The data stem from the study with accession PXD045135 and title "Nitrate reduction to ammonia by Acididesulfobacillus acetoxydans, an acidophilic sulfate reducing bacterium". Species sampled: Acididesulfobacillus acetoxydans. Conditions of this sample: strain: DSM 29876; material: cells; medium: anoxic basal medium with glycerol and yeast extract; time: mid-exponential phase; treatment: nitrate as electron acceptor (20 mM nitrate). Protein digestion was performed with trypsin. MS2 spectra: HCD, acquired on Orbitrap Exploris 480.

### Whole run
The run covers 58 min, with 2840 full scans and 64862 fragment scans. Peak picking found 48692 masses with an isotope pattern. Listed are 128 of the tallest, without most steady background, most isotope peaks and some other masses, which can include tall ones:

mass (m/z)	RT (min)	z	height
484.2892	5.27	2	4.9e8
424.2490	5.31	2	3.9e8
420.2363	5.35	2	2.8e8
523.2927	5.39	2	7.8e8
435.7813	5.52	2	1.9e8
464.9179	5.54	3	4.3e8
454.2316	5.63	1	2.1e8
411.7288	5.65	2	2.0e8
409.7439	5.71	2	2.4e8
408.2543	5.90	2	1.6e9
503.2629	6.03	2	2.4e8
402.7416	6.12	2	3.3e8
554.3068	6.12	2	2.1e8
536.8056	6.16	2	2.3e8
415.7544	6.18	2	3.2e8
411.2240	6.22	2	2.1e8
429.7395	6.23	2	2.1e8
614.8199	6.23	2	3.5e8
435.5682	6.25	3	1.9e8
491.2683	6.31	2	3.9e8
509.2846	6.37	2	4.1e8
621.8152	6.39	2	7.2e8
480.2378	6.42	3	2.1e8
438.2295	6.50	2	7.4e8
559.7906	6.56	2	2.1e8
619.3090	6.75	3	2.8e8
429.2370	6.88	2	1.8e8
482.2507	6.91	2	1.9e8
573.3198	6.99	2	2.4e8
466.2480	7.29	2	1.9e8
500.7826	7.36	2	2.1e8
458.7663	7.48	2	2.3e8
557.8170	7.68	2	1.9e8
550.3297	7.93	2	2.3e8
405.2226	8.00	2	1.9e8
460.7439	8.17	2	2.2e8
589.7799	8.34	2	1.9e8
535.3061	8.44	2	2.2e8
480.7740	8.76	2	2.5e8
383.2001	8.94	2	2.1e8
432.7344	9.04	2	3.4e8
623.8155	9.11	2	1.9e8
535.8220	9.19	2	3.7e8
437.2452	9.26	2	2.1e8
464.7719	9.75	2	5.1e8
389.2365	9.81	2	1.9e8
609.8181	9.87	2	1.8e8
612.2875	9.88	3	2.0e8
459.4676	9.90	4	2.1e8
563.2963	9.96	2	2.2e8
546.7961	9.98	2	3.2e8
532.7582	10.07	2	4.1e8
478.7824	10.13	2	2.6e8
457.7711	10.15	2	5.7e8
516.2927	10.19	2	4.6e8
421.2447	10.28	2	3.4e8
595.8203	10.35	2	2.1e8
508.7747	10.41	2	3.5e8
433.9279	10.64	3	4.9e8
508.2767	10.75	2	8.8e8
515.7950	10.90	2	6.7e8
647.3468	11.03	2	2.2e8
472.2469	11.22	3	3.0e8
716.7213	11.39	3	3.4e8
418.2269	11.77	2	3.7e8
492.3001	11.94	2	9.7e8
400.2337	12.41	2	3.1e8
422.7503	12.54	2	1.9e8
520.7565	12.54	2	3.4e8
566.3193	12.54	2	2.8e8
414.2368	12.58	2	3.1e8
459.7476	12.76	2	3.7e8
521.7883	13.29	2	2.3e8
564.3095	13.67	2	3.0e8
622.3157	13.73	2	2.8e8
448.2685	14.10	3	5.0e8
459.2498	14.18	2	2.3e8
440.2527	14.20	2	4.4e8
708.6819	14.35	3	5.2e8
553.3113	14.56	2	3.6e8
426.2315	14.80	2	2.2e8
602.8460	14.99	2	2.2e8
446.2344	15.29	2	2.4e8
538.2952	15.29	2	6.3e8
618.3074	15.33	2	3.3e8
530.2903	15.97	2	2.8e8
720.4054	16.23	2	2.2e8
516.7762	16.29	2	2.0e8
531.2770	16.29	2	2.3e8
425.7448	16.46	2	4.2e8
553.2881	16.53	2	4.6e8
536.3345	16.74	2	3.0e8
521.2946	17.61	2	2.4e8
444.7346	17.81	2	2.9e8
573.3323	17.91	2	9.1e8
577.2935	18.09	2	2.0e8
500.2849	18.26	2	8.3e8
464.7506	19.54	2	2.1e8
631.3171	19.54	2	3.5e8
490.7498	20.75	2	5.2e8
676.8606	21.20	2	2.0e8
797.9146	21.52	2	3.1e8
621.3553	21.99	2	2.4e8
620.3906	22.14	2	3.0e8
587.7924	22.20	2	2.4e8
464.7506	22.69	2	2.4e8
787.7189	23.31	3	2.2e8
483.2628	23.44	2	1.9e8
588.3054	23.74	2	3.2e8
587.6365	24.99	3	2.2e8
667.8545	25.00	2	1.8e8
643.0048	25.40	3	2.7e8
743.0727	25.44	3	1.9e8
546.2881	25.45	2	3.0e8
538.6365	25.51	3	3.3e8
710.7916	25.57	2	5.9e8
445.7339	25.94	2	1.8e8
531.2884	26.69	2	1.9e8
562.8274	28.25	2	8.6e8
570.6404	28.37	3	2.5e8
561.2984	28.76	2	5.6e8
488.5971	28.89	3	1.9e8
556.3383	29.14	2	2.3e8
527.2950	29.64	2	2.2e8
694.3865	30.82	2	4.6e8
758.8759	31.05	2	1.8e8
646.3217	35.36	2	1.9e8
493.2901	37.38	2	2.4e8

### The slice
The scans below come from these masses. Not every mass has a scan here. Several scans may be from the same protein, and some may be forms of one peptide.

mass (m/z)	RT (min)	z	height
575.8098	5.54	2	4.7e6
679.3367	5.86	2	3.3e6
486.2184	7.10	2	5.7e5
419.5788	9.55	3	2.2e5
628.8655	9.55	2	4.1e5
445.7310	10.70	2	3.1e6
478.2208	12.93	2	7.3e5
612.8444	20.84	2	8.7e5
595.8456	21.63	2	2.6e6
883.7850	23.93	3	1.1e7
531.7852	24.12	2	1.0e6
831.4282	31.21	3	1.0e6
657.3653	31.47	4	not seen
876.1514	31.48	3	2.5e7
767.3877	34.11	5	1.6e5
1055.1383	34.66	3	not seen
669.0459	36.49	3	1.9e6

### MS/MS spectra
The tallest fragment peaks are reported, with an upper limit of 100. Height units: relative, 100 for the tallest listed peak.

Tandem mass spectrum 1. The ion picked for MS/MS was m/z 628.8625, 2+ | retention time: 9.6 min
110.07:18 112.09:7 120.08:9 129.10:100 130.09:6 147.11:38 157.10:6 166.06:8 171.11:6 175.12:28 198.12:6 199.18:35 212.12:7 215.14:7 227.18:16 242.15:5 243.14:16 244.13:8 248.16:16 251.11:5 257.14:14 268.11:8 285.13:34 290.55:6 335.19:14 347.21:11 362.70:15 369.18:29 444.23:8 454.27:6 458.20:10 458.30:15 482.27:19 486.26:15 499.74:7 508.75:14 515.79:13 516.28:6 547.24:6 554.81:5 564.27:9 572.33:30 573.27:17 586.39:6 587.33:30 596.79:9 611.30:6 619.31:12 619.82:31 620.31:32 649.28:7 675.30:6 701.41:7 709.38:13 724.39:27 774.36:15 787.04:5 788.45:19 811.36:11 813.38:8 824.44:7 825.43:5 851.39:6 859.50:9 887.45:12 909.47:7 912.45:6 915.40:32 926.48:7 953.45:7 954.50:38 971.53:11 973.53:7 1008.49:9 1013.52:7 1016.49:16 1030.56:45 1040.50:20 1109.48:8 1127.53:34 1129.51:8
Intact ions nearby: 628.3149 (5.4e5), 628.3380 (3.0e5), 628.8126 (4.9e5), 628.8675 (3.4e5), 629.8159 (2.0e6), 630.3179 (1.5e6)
Assignment: ILGNASDKPLTK - 90%
From: Anti-sigma factor N-terminus (DEACI_0343, A0A8S0XAD8)
Ion assignments: 129.10 (y1-18), 130.09 (y1-17), 147.11 (y1), 199.18 (a2), 227.18 (b2), 248.16 (y2), 454.27 (internal DKPL), 458.30 (y4), 515.79 (y10^2), 572.33 (y11^2), 586.39 (y5), 701.41 (y6), 788.45 (y7), 859.50 (y8), 973.53 (y9), 1013.52 (y10-17), 1030.56 (y10)
Likely interfering peptide: KSSEDAGVFSTK/2 at m/z 628.31, with 335.19 (y3), 482.27 (y4), 547.24 (b5), 675.30 (b7), 774.36 (b8), 1040.50 (y10), 1127.53 (y11)

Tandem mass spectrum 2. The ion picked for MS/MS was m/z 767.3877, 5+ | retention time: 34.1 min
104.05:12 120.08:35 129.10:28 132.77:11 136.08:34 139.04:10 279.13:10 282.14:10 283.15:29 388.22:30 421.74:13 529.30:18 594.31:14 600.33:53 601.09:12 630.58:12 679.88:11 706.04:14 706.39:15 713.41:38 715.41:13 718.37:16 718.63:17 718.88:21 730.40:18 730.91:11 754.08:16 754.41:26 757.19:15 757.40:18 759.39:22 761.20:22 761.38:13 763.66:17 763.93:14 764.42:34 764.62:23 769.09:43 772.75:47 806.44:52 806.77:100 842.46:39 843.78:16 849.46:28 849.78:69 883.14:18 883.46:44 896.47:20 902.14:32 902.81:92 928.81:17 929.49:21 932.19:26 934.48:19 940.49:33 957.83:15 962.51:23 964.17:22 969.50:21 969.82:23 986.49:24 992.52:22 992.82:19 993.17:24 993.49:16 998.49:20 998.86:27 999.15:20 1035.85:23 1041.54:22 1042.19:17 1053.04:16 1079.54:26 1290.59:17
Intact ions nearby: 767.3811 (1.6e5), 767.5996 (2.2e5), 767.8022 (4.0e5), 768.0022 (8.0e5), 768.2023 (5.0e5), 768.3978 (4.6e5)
Assignment: unassigned
Part of the spectrum fits: MRQLAIESSNGTETGSDRTQIVTELQQLRSEISR/5 at m/z 767.60, with 529.30 (b4), 600.33 (b5), 713.41 (b6), 842.46 (b7), 929.49 (b8)

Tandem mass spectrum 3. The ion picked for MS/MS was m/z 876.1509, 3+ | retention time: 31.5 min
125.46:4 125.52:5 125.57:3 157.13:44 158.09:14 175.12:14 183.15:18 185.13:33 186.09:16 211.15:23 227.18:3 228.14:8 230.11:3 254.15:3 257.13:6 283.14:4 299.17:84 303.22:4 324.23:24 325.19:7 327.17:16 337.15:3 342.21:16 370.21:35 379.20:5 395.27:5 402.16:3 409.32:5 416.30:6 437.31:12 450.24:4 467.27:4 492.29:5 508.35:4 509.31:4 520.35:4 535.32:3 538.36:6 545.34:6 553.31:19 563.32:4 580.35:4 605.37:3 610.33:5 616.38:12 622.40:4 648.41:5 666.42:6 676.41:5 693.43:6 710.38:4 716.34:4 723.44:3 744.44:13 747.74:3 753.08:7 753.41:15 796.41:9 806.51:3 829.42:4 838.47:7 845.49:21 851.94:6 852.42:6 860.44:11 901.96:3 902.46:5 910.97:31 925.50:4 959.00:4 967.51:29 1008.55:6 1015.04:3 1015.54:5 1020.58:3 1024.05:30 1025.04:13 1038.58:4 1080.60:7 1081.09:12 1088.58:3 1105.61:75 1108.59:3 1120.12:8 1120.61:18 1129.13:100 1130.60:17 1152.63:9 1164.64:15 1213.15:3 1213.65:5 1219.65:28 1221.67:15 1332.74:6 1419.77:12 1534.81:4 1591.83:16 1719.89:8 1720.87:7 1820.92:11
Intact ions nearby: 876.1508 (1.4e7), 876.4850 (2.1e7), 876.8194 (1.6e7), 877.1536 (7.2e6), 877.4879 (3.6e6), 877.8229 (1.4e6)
Assignment: ALNAPILLTQGDSLNPYTQAELKR - 99%
From: Cell wall binding repeat 2 (DEACI_2069, A0A8S0WA60)
Ion assignments: 157.13 (a2), 158.09 (y1-17), 175.12 (y1), 183.15 (internal PI-28), 185.13 (b2), 186.09 (internal NA), 211.15 (internal PI), 227.18 (internal IL), 228.14 (internal LN), 230.11 (internal TQ), 283.14 (internal NAP), 299.17 (b3), 303.22 (y2), 324.23 (internal PIL), 325.19 (internal LNP), 342.21 (a4), 370.21 (b4), 395.27 (internal APIL), 402.16 (internal TQGD), 416.30 (y3), 437.31 (internal PILL), 450.24 (b5-17), 467.27 (b5), 538.36 (internal PILLT), 545.34 (y4), 553.31 (y9^2), 563.32 (b6-17), 580.35 (b6), 610.33 (y10^2), 616.38 (y5), 666.42 (internal PILLTQ), 676.41 (b7-17), 693.43 (b7), 710.38 (y12^2), 744.44 (y6), 796.41 (y14^2), 806.51 (b8), 845.49 (y7), 851.94 (y15-17^2), 860.44 (y15^2), 901.96 (y16-18^2), 902.46 (y16-17^2), 910.97 (y16^2), 959.00 (y17-17^2), 967.51 (y17^2), 1008.55 (y8), 1015.04 (y18-18^2), 1015.54 (y18-17^2), 1024.05 (y18^2), 1080.60 (y19^2), 1088.58 (y9-17), 1105.61 (y9), 1120.12 (y20-18^2), 1120.61 (y20-17^2), 1129.13 (y20^2), 1164.64 (y21^2), 1213.15 (y22-17^2), 1213.65 (y22-17^2+i), 1219.65 (y10), 1221.67 (y22^2), 1332.74 (y11), 1419.77 (y12), 1534.81 (y13), 1591.83 (y14), 1719.89 (y15), 1820.92 (y16)

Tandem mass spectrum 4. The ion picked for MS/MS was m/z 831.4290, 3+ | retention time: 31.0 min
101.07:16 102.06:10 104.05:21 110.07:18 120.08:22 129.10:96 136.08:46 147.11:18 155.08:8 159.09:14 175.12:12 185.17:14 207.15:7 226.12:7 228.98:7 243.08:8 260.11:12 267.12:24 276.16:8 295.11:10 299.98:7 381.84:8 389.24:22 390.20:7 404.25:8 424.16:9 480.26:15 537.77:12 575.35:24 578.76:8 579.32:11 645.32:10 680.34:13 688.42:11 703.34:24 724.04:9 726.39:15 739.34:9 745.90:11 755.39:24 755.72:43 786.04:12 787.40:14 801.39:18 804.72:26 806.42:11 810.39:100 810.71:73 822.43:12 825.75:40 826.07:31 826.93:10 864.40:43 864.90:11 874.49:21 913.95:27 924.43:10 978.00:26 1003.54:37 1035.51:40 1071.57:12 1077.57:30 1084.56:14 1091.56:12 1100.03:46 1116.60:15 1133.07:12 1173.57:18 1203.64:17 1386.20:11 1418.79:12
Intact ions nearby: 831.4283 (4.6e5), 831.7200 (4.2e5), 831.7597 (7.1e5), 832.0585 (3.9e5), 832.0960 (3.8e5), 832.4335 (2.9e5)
Assignment: KMENTVKQDSGASLEDALSVLEK - 99%
From: Papain cysteine protease (DEACI_0557, A0A8S0XBP0)
Ion assignments: 101.07 (imm. Q), 102.06 (imm. E), 104.05 (imm. M), 129.10 (y1-18), 147.11 (y1), 276.16 (y2), 389.24 (y3), 480.26 (b8^2), 537.77 (b9^2), 575.35 (y5), 645.32 (b12^2), 688.42 (y6), 703.34 (b6), 801.39 (b15-17^2), 825.75 (parent-17^3), 874.49 (y8), 1003.54 (y9), 1100.03 (b21-18^2), 1116.60 (y10), 1173.57 (b22^2), 1203.64 (y11)

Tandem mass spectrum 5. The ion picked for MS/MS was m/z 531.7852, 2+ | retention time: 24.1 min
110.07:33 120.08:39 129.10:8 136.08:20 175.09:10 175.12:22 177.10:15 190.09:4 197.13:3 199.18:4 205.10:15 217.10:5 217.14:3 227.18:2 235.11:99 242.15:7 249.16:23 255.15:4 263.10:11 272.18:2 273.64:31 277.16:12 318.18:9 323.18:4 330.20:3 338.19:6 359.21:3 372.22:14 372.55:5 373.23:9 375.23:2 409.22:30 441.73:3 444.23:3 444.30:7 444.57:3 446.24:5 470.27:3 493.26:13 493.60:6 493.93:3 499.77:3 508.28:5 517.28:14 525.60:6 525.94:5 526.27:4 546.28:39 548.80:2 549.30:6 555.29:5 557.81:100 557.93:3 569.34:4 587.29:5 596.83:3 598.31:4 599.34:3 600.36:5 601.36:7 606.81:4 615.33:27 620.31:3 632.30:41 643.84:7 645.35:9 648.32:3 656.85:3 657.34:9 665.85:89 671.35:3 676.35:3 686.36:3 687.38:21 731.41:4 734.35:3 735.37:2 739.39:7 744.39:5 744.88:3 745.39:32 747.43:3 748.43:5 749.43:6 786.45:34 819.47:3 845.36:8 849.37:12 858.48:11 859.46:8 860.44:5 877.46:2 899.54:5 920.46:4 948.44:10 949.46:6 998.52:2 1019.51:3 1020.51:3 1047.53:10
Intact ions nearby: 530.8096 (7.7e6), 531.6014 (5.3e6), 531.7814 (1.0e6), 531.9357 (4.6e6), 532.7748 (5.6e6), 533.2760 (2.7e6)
Assignment: GFLLDASSPR - 99%
From: ACT domain-containing protein (DEACI_0380, A0A8S0Y3W8)
Ion assignments: 120.08 (imm. F), 175.12 (y1), 177.10 (a2), 205.10 (b2), 255.15 (y2-17), 272.18 (y2), 318.18 (b3), 359.21 (y3), 446.24 (y4), 517.28 (y5), 632.30 (y6), 686.36 (b7-18), 745.39 (y7), 858.48 (y8)
Likely interfering peptide: DFTDVRDVVHAYR/3 at m/z 531.60, with 263.10 (b2), 338.19 (y2), 409.22 (y3), 546.28 (y4), 645.35 (y5), 734.35 (b6), 849.37 (b7), 948.44 (b8)

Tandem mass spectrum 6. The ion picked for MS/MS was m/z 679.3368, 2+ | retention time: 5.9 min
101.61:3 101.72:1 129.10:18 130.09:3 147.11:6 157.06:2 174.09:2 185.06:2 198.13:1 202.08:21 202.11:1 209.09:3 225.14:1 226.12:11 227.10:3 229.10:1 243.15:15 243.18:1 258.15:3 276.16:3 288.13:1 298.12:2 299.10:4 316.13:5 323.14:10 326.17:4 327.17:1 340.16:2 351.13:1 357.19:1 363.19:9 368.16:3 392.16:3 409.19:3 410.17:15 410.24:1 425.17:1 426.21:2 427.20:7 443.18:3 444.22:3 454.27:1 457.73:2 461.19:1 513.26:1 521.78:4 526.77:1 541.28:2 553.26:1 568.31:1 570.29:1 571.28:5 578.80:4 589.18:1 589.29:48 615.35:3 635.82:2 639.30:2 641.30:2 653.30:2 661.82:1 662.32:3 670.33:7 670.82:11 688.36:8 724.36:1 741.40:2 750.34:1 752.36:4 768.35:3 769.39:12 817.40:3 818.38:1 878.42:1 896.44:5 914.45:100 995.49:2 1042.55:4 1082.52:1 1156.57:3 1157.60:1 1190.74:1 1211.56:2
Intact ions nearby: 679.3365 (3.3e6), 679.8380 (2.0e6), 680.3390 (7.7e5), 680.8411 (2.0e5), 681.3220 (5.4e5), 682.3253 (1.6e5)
Assignment: SNNKPEVPESEK - 99%
From: Small, acid-soluble spore proteins, alpha/beta type (DEACI_2341, A0A8S0WP44)
Ion assignments: 129.10 (y1-18), 130.09 (y1-17), 147.11 (y1), 174.09 (a2), 185.06 (b2-17), 202.08 (b2), 229.10 (internal NN), 243.15 (internal NK), 258.15 (y2-18), 276.16 (y2), 288.13 (a3), 298.12 (b3-18), 299.10 (b3-17), 316.13 (b3), 326.17 (internal PEV), 357.19 (internal NNK), 363.19 (y3), 426.21 (b4-18), 427.20 (b4-17), 443.18 (internal PESE), 444.22 (b4), 454.27 (internal KPEV), 457.73 (y8^2), 513.26 (y9-17^2), 521.78 (y9^2), 541.28 (b5), 570.29 (y10-17^2), 571.28 (y5-18), 578.80 (y10^2), 589.29 (y5), 635.82 (y11^2), 639.30 (internal PEVPES), 670.33 (parent-18^2), 670.82 (parent-17^2), 688.36 (y6), 741.40 (a7), 752.36 (b7-17), 769.39 (b7), 817.40 (y7), 896.44 (y8-18), 914.45 (y8), 995.49 (b9), 1042.55 (y9), 1082.52 (b10), 1211.56 (b11)

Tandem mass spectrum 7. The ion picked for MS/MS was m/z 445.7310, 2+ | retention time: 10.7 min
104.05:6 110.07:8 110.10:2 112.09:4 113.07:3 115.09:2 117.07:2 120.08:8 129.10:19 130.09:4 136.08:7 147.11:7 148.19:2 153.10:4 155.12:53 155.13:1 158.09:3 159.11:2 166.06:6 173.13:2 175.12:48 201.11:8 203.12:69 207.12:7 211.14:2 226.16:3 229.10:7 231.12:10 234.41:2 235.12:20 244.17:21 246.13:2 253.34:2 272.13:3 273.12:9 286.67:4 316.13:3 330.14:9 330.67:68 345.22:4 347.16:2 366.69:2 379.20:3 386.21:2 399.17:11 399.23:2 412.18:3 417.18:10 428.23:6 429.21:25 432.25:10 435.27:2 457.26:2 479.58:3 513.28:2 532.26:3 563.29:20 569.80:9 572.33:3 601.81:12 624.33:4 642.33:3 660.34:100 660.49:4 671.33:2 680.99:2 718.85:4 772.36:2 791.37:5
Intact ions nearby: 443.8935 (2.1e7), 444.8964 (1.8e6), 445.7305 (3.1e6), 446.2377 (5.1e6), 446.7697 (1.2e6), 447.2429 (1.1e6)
Assignment: VMPMSTPK - 99%
From: ACT domain-containing protein (DEACI_0380, A0A8S0Y3W8)
Ion assignments: 104.05 (imm. M), 129.10 (y1-18), 130.09 (y1-17), 147.11 (y1), 201.11 (internal MP-28), 203.12 (a2), 226.16 (y2-18), 229.10 (internal MP), 231.12 (b2), 244.17 (y2), 316.13 (internal PMS), 330.67 (y6^2), 345.22 (y3), 417.18 (internal PMST), 432.25 (y4), 563.29 (y5), 642.33 (y6-18), 660.34 (y6)

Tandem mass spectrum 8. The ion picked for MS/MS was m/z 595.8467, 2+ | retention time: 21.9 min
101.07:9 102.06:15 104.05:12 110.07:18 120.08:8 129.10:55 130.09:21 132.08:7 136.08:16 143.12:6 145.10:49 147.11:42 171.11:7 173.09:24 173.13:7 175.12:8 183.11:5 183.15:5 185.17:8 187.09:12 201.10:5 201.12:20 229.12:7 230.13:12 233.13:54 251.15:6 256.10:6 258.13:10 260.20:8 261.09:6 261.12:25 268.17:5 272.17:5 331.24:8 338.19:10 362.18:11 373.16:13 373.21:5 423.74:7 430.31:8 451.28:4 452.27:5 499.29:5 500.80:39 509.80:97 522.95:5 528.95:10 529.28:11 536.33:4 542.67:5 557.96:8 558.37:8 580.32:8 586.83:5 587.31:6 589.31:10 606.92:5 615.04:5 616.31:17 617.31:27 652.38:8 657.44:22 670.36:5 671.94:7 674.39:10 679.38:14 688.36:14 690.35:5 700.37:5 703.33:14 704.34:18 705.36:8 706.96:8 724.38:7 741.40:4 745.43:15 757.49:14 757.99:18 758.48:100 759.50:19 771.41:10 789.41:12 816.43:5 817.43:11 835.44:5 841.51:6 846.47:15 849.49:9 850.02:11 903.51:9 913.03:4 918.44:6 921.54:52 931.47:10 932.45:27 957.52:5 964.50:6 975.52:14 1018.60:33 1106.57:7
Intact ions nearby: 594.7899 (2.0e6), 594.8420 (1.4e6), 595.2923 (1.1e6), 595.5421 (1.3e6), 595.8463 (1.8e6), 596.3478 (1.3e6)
Assignment: TAPYTVQVAIK - 99%
From: Cell wall binding repeat 2 (DEACI_2069, A0A8S0WA60)
Ion assignments: 101.07 (imm. Q), 129.10 (y1-18), 130.09 (y1-17), 136.08 (imm. Y), 145.10 (a2), 147.11 (y1), 173.09 (b2), 260.20 (y2), 331.24 (y3), 362.18 (internal PYT), 430.31 (y4), 452.27 (y8-18^2), 500.80 (y9-18^2), 509.80 (y9^2), 657.44 (y6), 758.48 (y7), 921.54 (y8), 1018.60 (y9)

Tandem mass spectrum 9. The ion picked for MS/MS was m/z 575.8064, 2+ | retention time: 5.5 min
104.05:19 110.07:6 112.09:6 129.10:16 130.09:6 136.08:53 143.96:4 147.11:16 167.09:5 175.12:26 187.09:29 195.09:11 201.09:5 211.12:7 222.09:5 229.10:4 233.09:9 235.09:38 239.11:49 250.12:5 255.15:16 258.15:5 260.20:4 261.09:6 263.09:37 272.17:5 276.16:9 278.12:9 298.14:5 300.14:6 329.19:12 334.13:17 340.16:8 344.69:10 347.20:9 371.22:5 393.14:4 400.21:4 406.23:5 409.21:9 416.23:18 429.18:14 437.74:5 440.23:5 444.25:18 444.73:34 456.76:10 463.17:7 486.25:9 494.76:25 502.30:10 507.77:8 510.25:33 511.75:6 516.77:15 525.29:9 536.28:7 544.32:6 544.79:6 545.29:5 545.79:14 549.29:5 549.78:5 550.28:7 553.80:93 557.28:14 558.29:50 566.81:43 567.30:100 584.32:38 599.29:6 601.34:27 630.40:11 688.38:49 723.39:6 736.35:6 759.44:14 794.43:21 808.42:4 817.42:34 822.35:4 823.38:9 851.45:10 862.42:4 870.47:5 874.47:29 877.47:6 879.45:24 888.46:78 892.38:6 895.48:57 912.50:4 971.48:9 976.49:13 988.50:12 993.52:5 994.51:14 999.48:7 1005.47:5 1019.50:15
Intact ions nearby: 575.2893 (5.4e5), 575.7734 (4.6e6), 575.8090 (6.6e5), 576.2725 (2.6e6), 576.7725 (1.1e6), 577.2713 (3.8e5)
Assignment: unassigned
Part of the spectrum fits: YNDEKNQLK/2 at m/z 576.29, with 147.11 (y1), 260.20 (y2), 502.30 (y4), 874.47 (y7), 892.38 (b7), 988.50 (y8), 1005.47 (b8)

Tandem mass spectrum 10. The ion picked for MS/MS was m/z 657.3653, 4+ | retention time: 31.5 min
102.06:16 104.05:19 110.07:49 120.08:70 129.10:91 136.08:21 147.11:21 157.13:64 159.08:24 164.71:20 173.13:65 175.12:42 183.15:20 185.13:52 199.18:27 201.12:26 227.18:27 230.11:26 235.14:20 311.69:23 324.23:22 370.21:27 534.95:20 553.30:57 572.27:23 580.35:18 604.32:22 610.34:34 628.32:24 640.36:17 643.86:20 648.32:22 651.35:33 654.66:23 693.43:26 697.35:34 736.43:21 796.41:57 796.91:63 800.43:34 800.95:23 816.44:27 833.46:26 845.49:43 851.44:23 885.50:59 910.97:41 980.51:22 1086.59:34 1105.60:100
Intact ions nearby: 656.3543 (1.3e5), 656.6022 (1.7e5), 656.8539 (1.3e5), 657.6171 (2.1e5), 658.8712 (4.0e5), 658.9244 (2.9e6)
The same neutral mass as scan 3, at another charge and at about the same time. Shared peaks include that scan's b7, y1, y7, y9, y9^2, y10^2, y14^2 and y16^2.
Assignment: ALNAPILLTQGDSLNPYTQAELKR - 90%
From: Cell wall binding repeat 2 (DEACI_2069, A0A8S0WA60)
Ion assignments: 102.06 (imm. E), 136.08 (imm. Y), 157.13 (a2), 175.12 (y1), 185.13 (b2), 324.23 (internal PIL), 370.21 (b4), 553.30 (y9^2), 580.35 (b6), 610.34 (y10^2), 693.43 (b7), 796.41 (y14^2), 796.91 (y14^2+i), 845.49 (y7), 851.44 (y15-18^2), 910.97 (y16^2), 1105.60 (y9)

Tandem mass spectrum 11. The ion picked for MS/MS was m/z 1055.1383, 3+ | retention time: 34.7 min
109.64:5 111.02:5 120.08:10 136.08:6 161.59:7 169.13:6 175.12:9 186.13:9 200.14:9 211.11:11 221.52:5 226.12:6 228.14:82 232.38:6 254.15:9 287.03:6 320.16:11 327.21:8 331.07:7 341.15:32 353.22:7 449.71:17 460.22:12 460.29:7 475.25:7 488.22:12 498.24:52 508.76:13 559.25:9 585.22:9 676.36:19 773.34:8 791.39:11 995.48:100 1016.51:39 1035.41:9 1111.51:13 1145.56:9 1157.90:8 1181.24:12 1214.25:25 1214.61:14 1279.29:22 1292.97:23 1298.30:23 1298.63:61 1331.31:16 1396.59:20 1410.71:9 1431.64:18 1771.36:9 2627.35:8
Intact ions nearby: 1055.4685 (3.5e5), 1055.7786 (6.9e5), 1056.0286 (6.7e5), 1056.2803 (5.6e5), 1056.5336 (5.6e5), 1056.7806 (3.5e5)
Assignment: YGVMPEQDDPYTPQDFAVDPPPNDWNR - 90%
From: Papain cysteine protease (DEACI_0557, A0A8S0XBP0)
Ion assignments: 120.08 (imm. F), 136.08 (imm. Y), 175.12 (y1), 320.16 (b3), 341.15 (internal PQD), 449.71 (y7^2), 475.25 (y3), 488.22 (internal PQDF), 498.24 (y8^2), 559.25 (internal PQDFA), 585.22 (internal PEQDD), 995.48 (y8), 1035.41 (b9), 1396.59 (b12)
Likely interfering peptide: INVGPVVAEVEEVRVEKPNVMQGWQGNDEPQDSETAIR/4 at m/z 1055.53, with 228.14 (b2), 327.21 (b3), 460.29 (y4), 676.36 (y6), 791.39 (y7), 1016.51 (y9), 1145.56 (y10), 1431.64 (y13)

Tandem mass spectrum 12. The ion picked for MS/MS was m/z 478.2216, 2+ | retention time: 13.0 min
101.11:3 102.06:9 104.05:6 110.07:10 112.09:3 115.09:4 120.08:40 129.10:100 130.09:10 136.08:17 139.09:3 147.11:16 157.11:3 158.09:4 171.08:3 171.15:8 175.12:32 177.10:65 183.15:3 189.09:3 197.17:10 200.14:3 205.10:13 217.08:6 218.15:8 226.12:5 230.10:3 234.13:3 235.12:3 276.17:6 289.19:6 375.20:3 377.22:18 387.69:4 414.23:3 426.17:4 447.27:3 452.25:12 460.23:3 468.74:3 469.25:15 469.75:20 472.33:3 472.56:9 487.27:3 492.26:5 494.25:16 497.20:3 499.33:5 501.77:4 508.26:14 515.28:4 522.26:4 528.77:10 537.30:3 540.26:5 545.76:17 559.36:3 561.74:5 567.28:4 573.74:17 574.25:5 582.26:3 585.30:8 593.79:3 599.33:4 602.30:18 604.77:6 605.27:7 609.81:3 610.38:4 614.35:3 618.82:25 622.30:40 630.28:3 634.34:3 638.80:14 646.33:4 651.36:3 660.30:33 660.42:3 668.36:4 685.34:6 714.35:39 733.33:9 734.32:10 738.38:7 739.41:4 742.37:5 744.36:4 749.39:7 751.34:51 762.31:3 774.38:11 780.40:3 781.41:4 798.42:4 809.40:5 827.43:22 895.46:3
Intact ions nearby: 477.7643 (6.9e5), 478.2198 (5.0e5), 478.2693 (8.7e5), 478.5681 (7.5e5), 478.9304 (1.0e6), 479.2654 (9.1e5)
Assignment: GFENMTTR - 99%
From: Small, acid-soluble spore proteins, alpha/beta type (DEACI_2341, A0A8S0WP44)
Ion assignments: 102.06 (imm. E), 104.05 (imm. M), 112.09 (imm. R-17), 120.08 (imm. F), 157.11 (y1-18), 158.09 (y1-17), 175.12 (y1), 177.10 (a2), 205.10 (b2), 276.17 (y2), 377.22 (y3), 508.26 (y4), 605.27 (y5-17), 622.30 (y5), 733.33 (y6-18), 734.32 (y6-17), 751.34 (y6)
Likely interfering peptide: KIFDYAAK/2 at m/z 478.27, with 147.11 (y1), 218.15 (y2), 289.19 (y3), 452.25 (y4), 567.28 (y5), 714.35 (y6), 738.38 (b6), 827.43 (y7)

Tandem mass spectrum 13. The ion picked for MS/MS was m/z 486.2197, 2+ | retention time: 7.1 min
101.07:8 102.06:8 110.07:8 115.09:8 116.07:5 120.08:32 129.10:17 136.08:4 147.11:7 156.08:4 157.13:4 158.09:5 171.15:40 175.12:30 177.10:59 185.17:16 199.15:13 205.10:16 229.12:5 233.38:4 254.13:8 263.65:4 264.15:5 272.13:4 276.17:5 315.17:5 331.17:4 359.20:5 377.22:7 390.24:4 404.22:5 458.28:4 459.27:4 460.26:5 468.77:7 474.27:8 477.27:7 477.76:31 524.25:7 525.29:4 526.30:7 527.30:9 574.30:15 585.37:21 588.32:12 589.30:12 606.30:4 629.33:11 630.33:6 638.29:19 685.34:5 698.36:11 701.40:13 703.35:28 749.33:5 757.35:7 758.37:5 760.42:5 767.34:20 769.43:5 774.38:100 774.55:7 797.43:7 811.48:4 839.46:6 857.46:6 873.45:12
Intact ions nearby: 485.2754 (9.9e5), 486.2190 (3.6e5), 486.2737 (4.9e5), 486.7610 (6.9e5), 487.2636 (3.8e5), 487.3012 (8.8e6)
Against scan 12, the neutral mass is about 16.00 Da heavier. The peaks in common include scan 12's b2, y1, y2 and y3. Shifted by that mass: scan 12's y4 to 524.25, y5 to 638.29, y6 to 767.34.
Assignment: GFENM(+15.99)TTR - 99%
From: Small, acid-soluble spore proteins, alpha/beta type (DEACI_2341, A0A8S0WP44)
Ion assignments: 102.06 (imm. E), 120.08 (imm. F), 158.09 (y1-17), 175.12 (y1), 177.10 (a2), 205.10 (b2), 276.17 (y2), 359.20 (y3-18), 377.22 (y3), 524.25 (y4), 574.30 (y5-64), 638.29 (y5), 703.35 (y6-64), 749.33 (y6-18), 767.34 (y6)

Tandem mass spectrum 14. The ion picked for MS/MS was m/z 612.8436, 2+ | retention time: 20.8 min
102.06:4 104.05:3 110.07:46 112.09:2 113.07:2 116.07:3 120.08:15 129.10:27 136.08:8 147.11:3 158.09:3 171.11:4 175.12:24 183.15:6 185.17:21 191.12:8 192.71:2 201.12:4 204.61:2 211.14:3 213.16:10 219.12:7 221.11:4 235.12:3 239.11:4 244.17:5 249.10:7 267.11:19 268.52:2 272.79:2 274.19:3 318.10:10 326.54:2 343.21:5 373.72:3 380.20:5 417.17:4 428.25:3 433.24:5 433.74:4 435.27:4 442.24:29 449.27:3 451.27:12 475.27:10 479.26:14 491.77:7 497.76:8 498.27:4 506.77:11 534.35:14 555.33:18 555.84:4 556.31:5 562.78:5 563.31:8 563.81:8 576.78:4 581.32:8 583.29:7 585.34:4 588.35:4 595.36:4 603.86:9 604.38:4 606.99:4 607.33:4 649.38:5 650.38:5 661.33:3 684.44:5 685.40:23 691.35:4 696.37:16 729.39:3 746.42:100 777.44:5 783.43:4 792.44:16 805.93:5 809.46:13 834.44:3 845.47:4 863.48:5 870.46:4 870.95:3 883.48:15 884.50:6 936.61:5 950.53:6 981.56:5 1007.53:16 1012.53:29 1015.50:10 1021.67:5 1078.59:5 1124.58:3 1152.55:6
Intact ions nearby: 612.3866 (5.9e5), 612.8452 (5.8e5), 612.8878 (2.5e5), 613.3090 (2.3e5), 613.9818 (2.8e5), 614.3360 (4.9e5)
Assignment: VIEHPDVFLR - 99%
From: ACT domain-containing protein (DEACI_0380, A0A8S0Y3W8)
Ion assignments: 102.06 (imm. E), 110.07 (imm. H), 112.09 (imm. R-17), 120.08 (imm. F), 158.09 (y1-17), 175.12 (y1), 185.17 (a2), 213.16 (b2), 235.12 (internal HP), 239.11 (internal EH-28), 249.10 (internal EH-18), 267.11 (internal EH), 373.72 (y6^2), 380.20 (internal IEH), 433.24 (y7-18^2), 435.27 (y3), 442.24 (y7^2), 451.27 (a4), 479.26 (b4), 497.76 (y8-18^2), 506.77 (y8^2), 534.35 (y4), 563.31 (y9^2), 563.81 (y9^2+i), 649.38 (y5), 691.35 (b6), 729.39 (y6-17), 746.42 (y6), 883.48 (y7), 1012.53 (y8)

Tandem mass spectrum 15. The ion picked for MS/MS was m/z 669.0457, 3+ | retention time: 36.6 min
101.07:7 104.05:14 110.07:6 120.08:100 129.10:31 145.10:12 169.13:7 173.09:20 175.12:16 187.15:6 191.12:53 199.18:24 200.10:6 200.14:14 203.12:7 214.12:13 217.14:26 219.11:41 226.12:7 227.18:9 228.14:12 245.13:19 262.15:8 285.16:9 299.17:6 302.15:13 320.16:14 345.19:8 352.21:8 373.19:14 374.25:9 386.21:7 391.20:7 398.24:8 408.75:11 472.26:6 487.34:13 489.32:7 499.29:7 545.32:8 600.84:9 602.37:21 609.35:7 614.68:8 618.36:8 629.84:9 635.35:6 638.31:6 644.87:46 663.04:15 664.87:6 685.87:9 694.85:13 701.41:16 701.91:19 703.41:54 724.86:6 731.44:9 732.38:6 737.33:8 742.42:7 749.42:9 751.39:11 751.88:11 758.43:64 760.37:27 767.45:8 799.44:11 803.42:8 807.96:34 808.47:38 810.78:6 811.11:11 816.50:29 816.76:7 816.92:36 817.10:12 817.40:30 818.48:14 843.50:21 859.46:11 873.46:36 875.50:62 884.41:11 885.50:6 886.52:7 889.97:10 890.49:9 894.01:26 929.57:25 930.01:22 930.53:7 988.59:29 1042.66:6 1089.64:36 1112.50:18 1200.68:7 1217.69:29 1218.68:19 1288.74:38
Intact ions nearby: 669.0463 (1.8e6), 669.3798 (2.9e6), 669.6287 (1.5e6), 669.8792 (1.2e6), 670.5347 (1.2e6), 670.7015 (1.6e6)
Assignment: FATAVNIAQTLGSLEKVSR - 99%
From: Cell wall binding repeat 2 (DEACI_2069, A0A8S0WA60)
Ion assignments: 101.07 (imm. Q), 120.08 (imm. F), 145.10 (internal AT-28), 173.09 (internal AT), 175.12 (y1), 191.12 (a2), 200.10 (internal AQ), 200.14 (internal NI-28), 214.12 (internal VN), 219.11 (b2), 228.14 (internal NI), 262.15 (y2), 285.16 (internal AVN), 299.17 (internal NIA), 302.15 (b3-18), 320.16 (b3), 373.19 (b4-18), 386.21 (internal TAVN), 391.20 (b4), 398.24 (internal AVNI), 472.26 (b5-18), 489.32 (y4), 545.32 (y10^2), 600.84 (y11-17^2), 609.35 (y11^2), 618.36 (y5), 644.87 (y12^2), 663.04 (parent-18^3), 701.41 (y13^2), 731.44 (y6), 749.42 (y14-18^2), 758.43 (y14^2), 799.44 (y15-17^2), 807.96 (y15^2), 808.47 (y15^2+i), 818.48 (y7), 843.50 (y16^2), 875.50 (y8), 885.50 (y17-17^2), 894.01 (y17^2), 988.59 (y9), 1089.64 (y10), 1200.68 (y11-17), 1217.69 (y11), 1288.74 (y12)
Likely interfering peptide: MLMTKDDLTRDQALLLLTDLAKR/4 at m/z 669.38, with 245.13 (b2), 374.25 (y3), 487.34 (y4), 602.37 (y5), 703.41 (y6), 816.50 (y7), 1042.66 (y9)

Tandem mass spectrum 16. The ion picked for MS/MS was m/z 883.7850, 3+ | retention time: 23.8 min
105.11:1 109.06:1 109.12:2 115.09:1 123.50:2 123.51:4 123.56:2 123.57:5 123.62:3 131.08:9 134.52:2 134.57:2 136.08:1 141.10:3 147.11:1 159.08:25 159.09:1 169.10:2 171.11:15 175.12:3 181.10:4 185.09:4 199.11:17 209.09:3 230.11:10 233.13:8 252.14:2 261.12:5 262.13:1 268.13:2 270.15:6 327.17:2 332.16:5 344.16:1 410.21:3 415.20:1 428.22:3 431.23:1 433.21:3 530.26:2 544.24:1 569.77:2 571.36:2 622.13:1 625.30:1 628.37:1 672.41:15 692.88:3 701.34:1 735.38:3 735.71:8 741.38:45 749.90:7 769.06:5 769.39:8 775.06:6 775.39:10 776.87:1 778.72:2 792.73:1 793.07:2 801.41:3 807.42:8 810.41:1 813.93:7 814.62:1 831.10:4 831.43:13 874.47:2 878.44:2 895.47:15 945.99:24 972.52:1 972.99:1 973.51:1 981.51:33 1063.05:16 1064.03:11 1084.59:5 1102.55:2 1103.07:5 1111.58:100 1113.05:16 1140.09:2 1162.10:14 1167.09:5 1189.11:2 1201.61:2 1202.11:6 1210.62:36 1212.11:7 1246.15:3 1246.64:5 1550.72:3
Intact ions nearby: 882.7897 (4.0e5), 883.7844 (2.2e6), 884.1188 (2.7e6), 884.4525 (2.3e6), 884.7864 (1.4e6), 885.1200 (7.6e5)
Assignment: SAAPTPYATYQNSGRPLSDTPVSLR - 99%
From: Papain cysteine protease (DEACI_0557, A0A8S0XBP0)
Ion assignments: 131.08 (a2), 136.08 (imm. Y), 141.10 (internal AP-28), 159.08 (b2), 169.10 (internal AP), 171.11 (internal PT-28), 175.12 (y1), 181.10 (internal PT-18), 199.11 (internal PT), 230.11 (b3), 233.13 (internal PY-28), 252.14 (internal APT-18), 261.12 (internal PY), 270.15 (internal APT), 327.17 (b4), 332.16 (internal PYA), 410.21 (b5-18), 428.22 (b5), 433.21 (internal TPYA), 571.36 (y5), 672.41 (y6), 692.88 (y13^2), 741.38 (y14-17^2), 749.90 (y14^2), 807.42 (y22^3), 813.93 (y15^2), 831.10 (y23^3), 874.47 (y8), 895.47 (y16^2), 945.99 (y17^2), 972.99 (y18-17^2), 981.51 (y18^2), 1063.05 (y19^2), 1084.59 (y10), 1102.55 (y20-18^2), 1103.07 (y20-17^2), 1111.58 (y20^2), 1162.10 (y21^2), 1201.61 (y22-18^2), 1202.11 (y22-17^2), 1210.62 (y22^2), 1246.15 (y23^2)

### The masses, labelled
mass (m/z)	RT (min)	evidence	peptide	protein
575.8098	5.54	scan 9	no label	-
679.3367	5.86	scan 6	SNNKPEVPESEK	Small, acid-soluble spore proteins, alpha/beta type (A0A8S0WP44)
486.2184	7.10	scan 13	GFENM(+15.99)TTR	Small, acid-soluble spore proteins, alpha/beta type (A0A8S0WP44)
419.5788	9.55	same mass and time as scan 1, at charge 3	ILGNASDKPLTK	Anti-sigma factor N-terminus (A0A8S0XAD8)
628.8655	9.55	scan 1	ILGNASDKPLTK	Anti-sigma factor N-terminus (A0A8S0XAD8)
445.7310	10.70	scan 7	VMPMSTPK	ACT domain-containing protein (A0A8S0Y3W8)
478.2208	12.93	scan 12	GFENMTTR	Small, acid-soluble spore proteins, alpha/beta type (A0A8S0WP44)
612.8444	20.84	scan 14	VIEHPDVFLR	ACT domain-containing protein (A0A8S0Y3W8)
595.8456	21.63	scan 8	TAPYTVQVAIK	Cell wall binding repeat 2 (A0A8S0WA60)
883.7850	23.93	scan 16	SAAPTPYATYQNSGRPLSDTPVSLR	Papain cysteine protease (A0A8S0XBP0)
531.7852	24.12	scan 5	GFLLDASSPR	ACT domain-containing protein (A0A8S0Y3W8)
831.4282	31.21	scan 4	KMENTVKQDSGASLEDALSVLEK	Papain cysteine protease (A0A8S0XBP0)
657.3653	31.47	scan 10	ALNAPILLTQGDSLNPYTQAELKR	Cell wall binding repeat 2 (A0A8S0WA60)
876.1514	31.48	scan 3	ALNAPILLTQGDSLNPYTQAELKR	Cell wall binding repeat 2 (A0A8S0WA60)
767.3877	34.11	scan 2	no label	-
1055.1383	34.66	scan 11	YGVMPEQDDPYTPQDFAVDPPPNDWNR	Papain cysteine protease (A0A8S0XBP0)
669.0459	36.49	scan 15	FATAVNIAQTLGSLEKVSR	Cell wall binding repeat 2 (A0A8S0WA60)

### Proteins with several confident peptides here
- Scans 3, 8, 10 and 15: 3 peptides of Cell wall binding repeat 2 (DEACI_2069, A0A8S0WA60). These scans cover residues 99-122, 161-179 and 802-812 of its 898 residues.
- Scans 4, 11 and 16: 3 peptides of Papain cysteine protease (DEACI_0557, A0A8S0XBP0). These scans cover residues 9-33 and 82-131 of its 272 residues.
- Scans 5, 7 and 14: 3 peptides of ACT domain-containing protein (DEACI_0380, A0A8S0Y3W8). These scans cover residues 51-60 and 205-222 of its 259 residues.
- Scans 6, 12 and 13: 2 peptides of Small, acid-soluble spore proteins, alpha/beta type (DEACI_2341, A0A8S0WP44). These scans cover residues 2-13 and 36-43 of its 73 residues.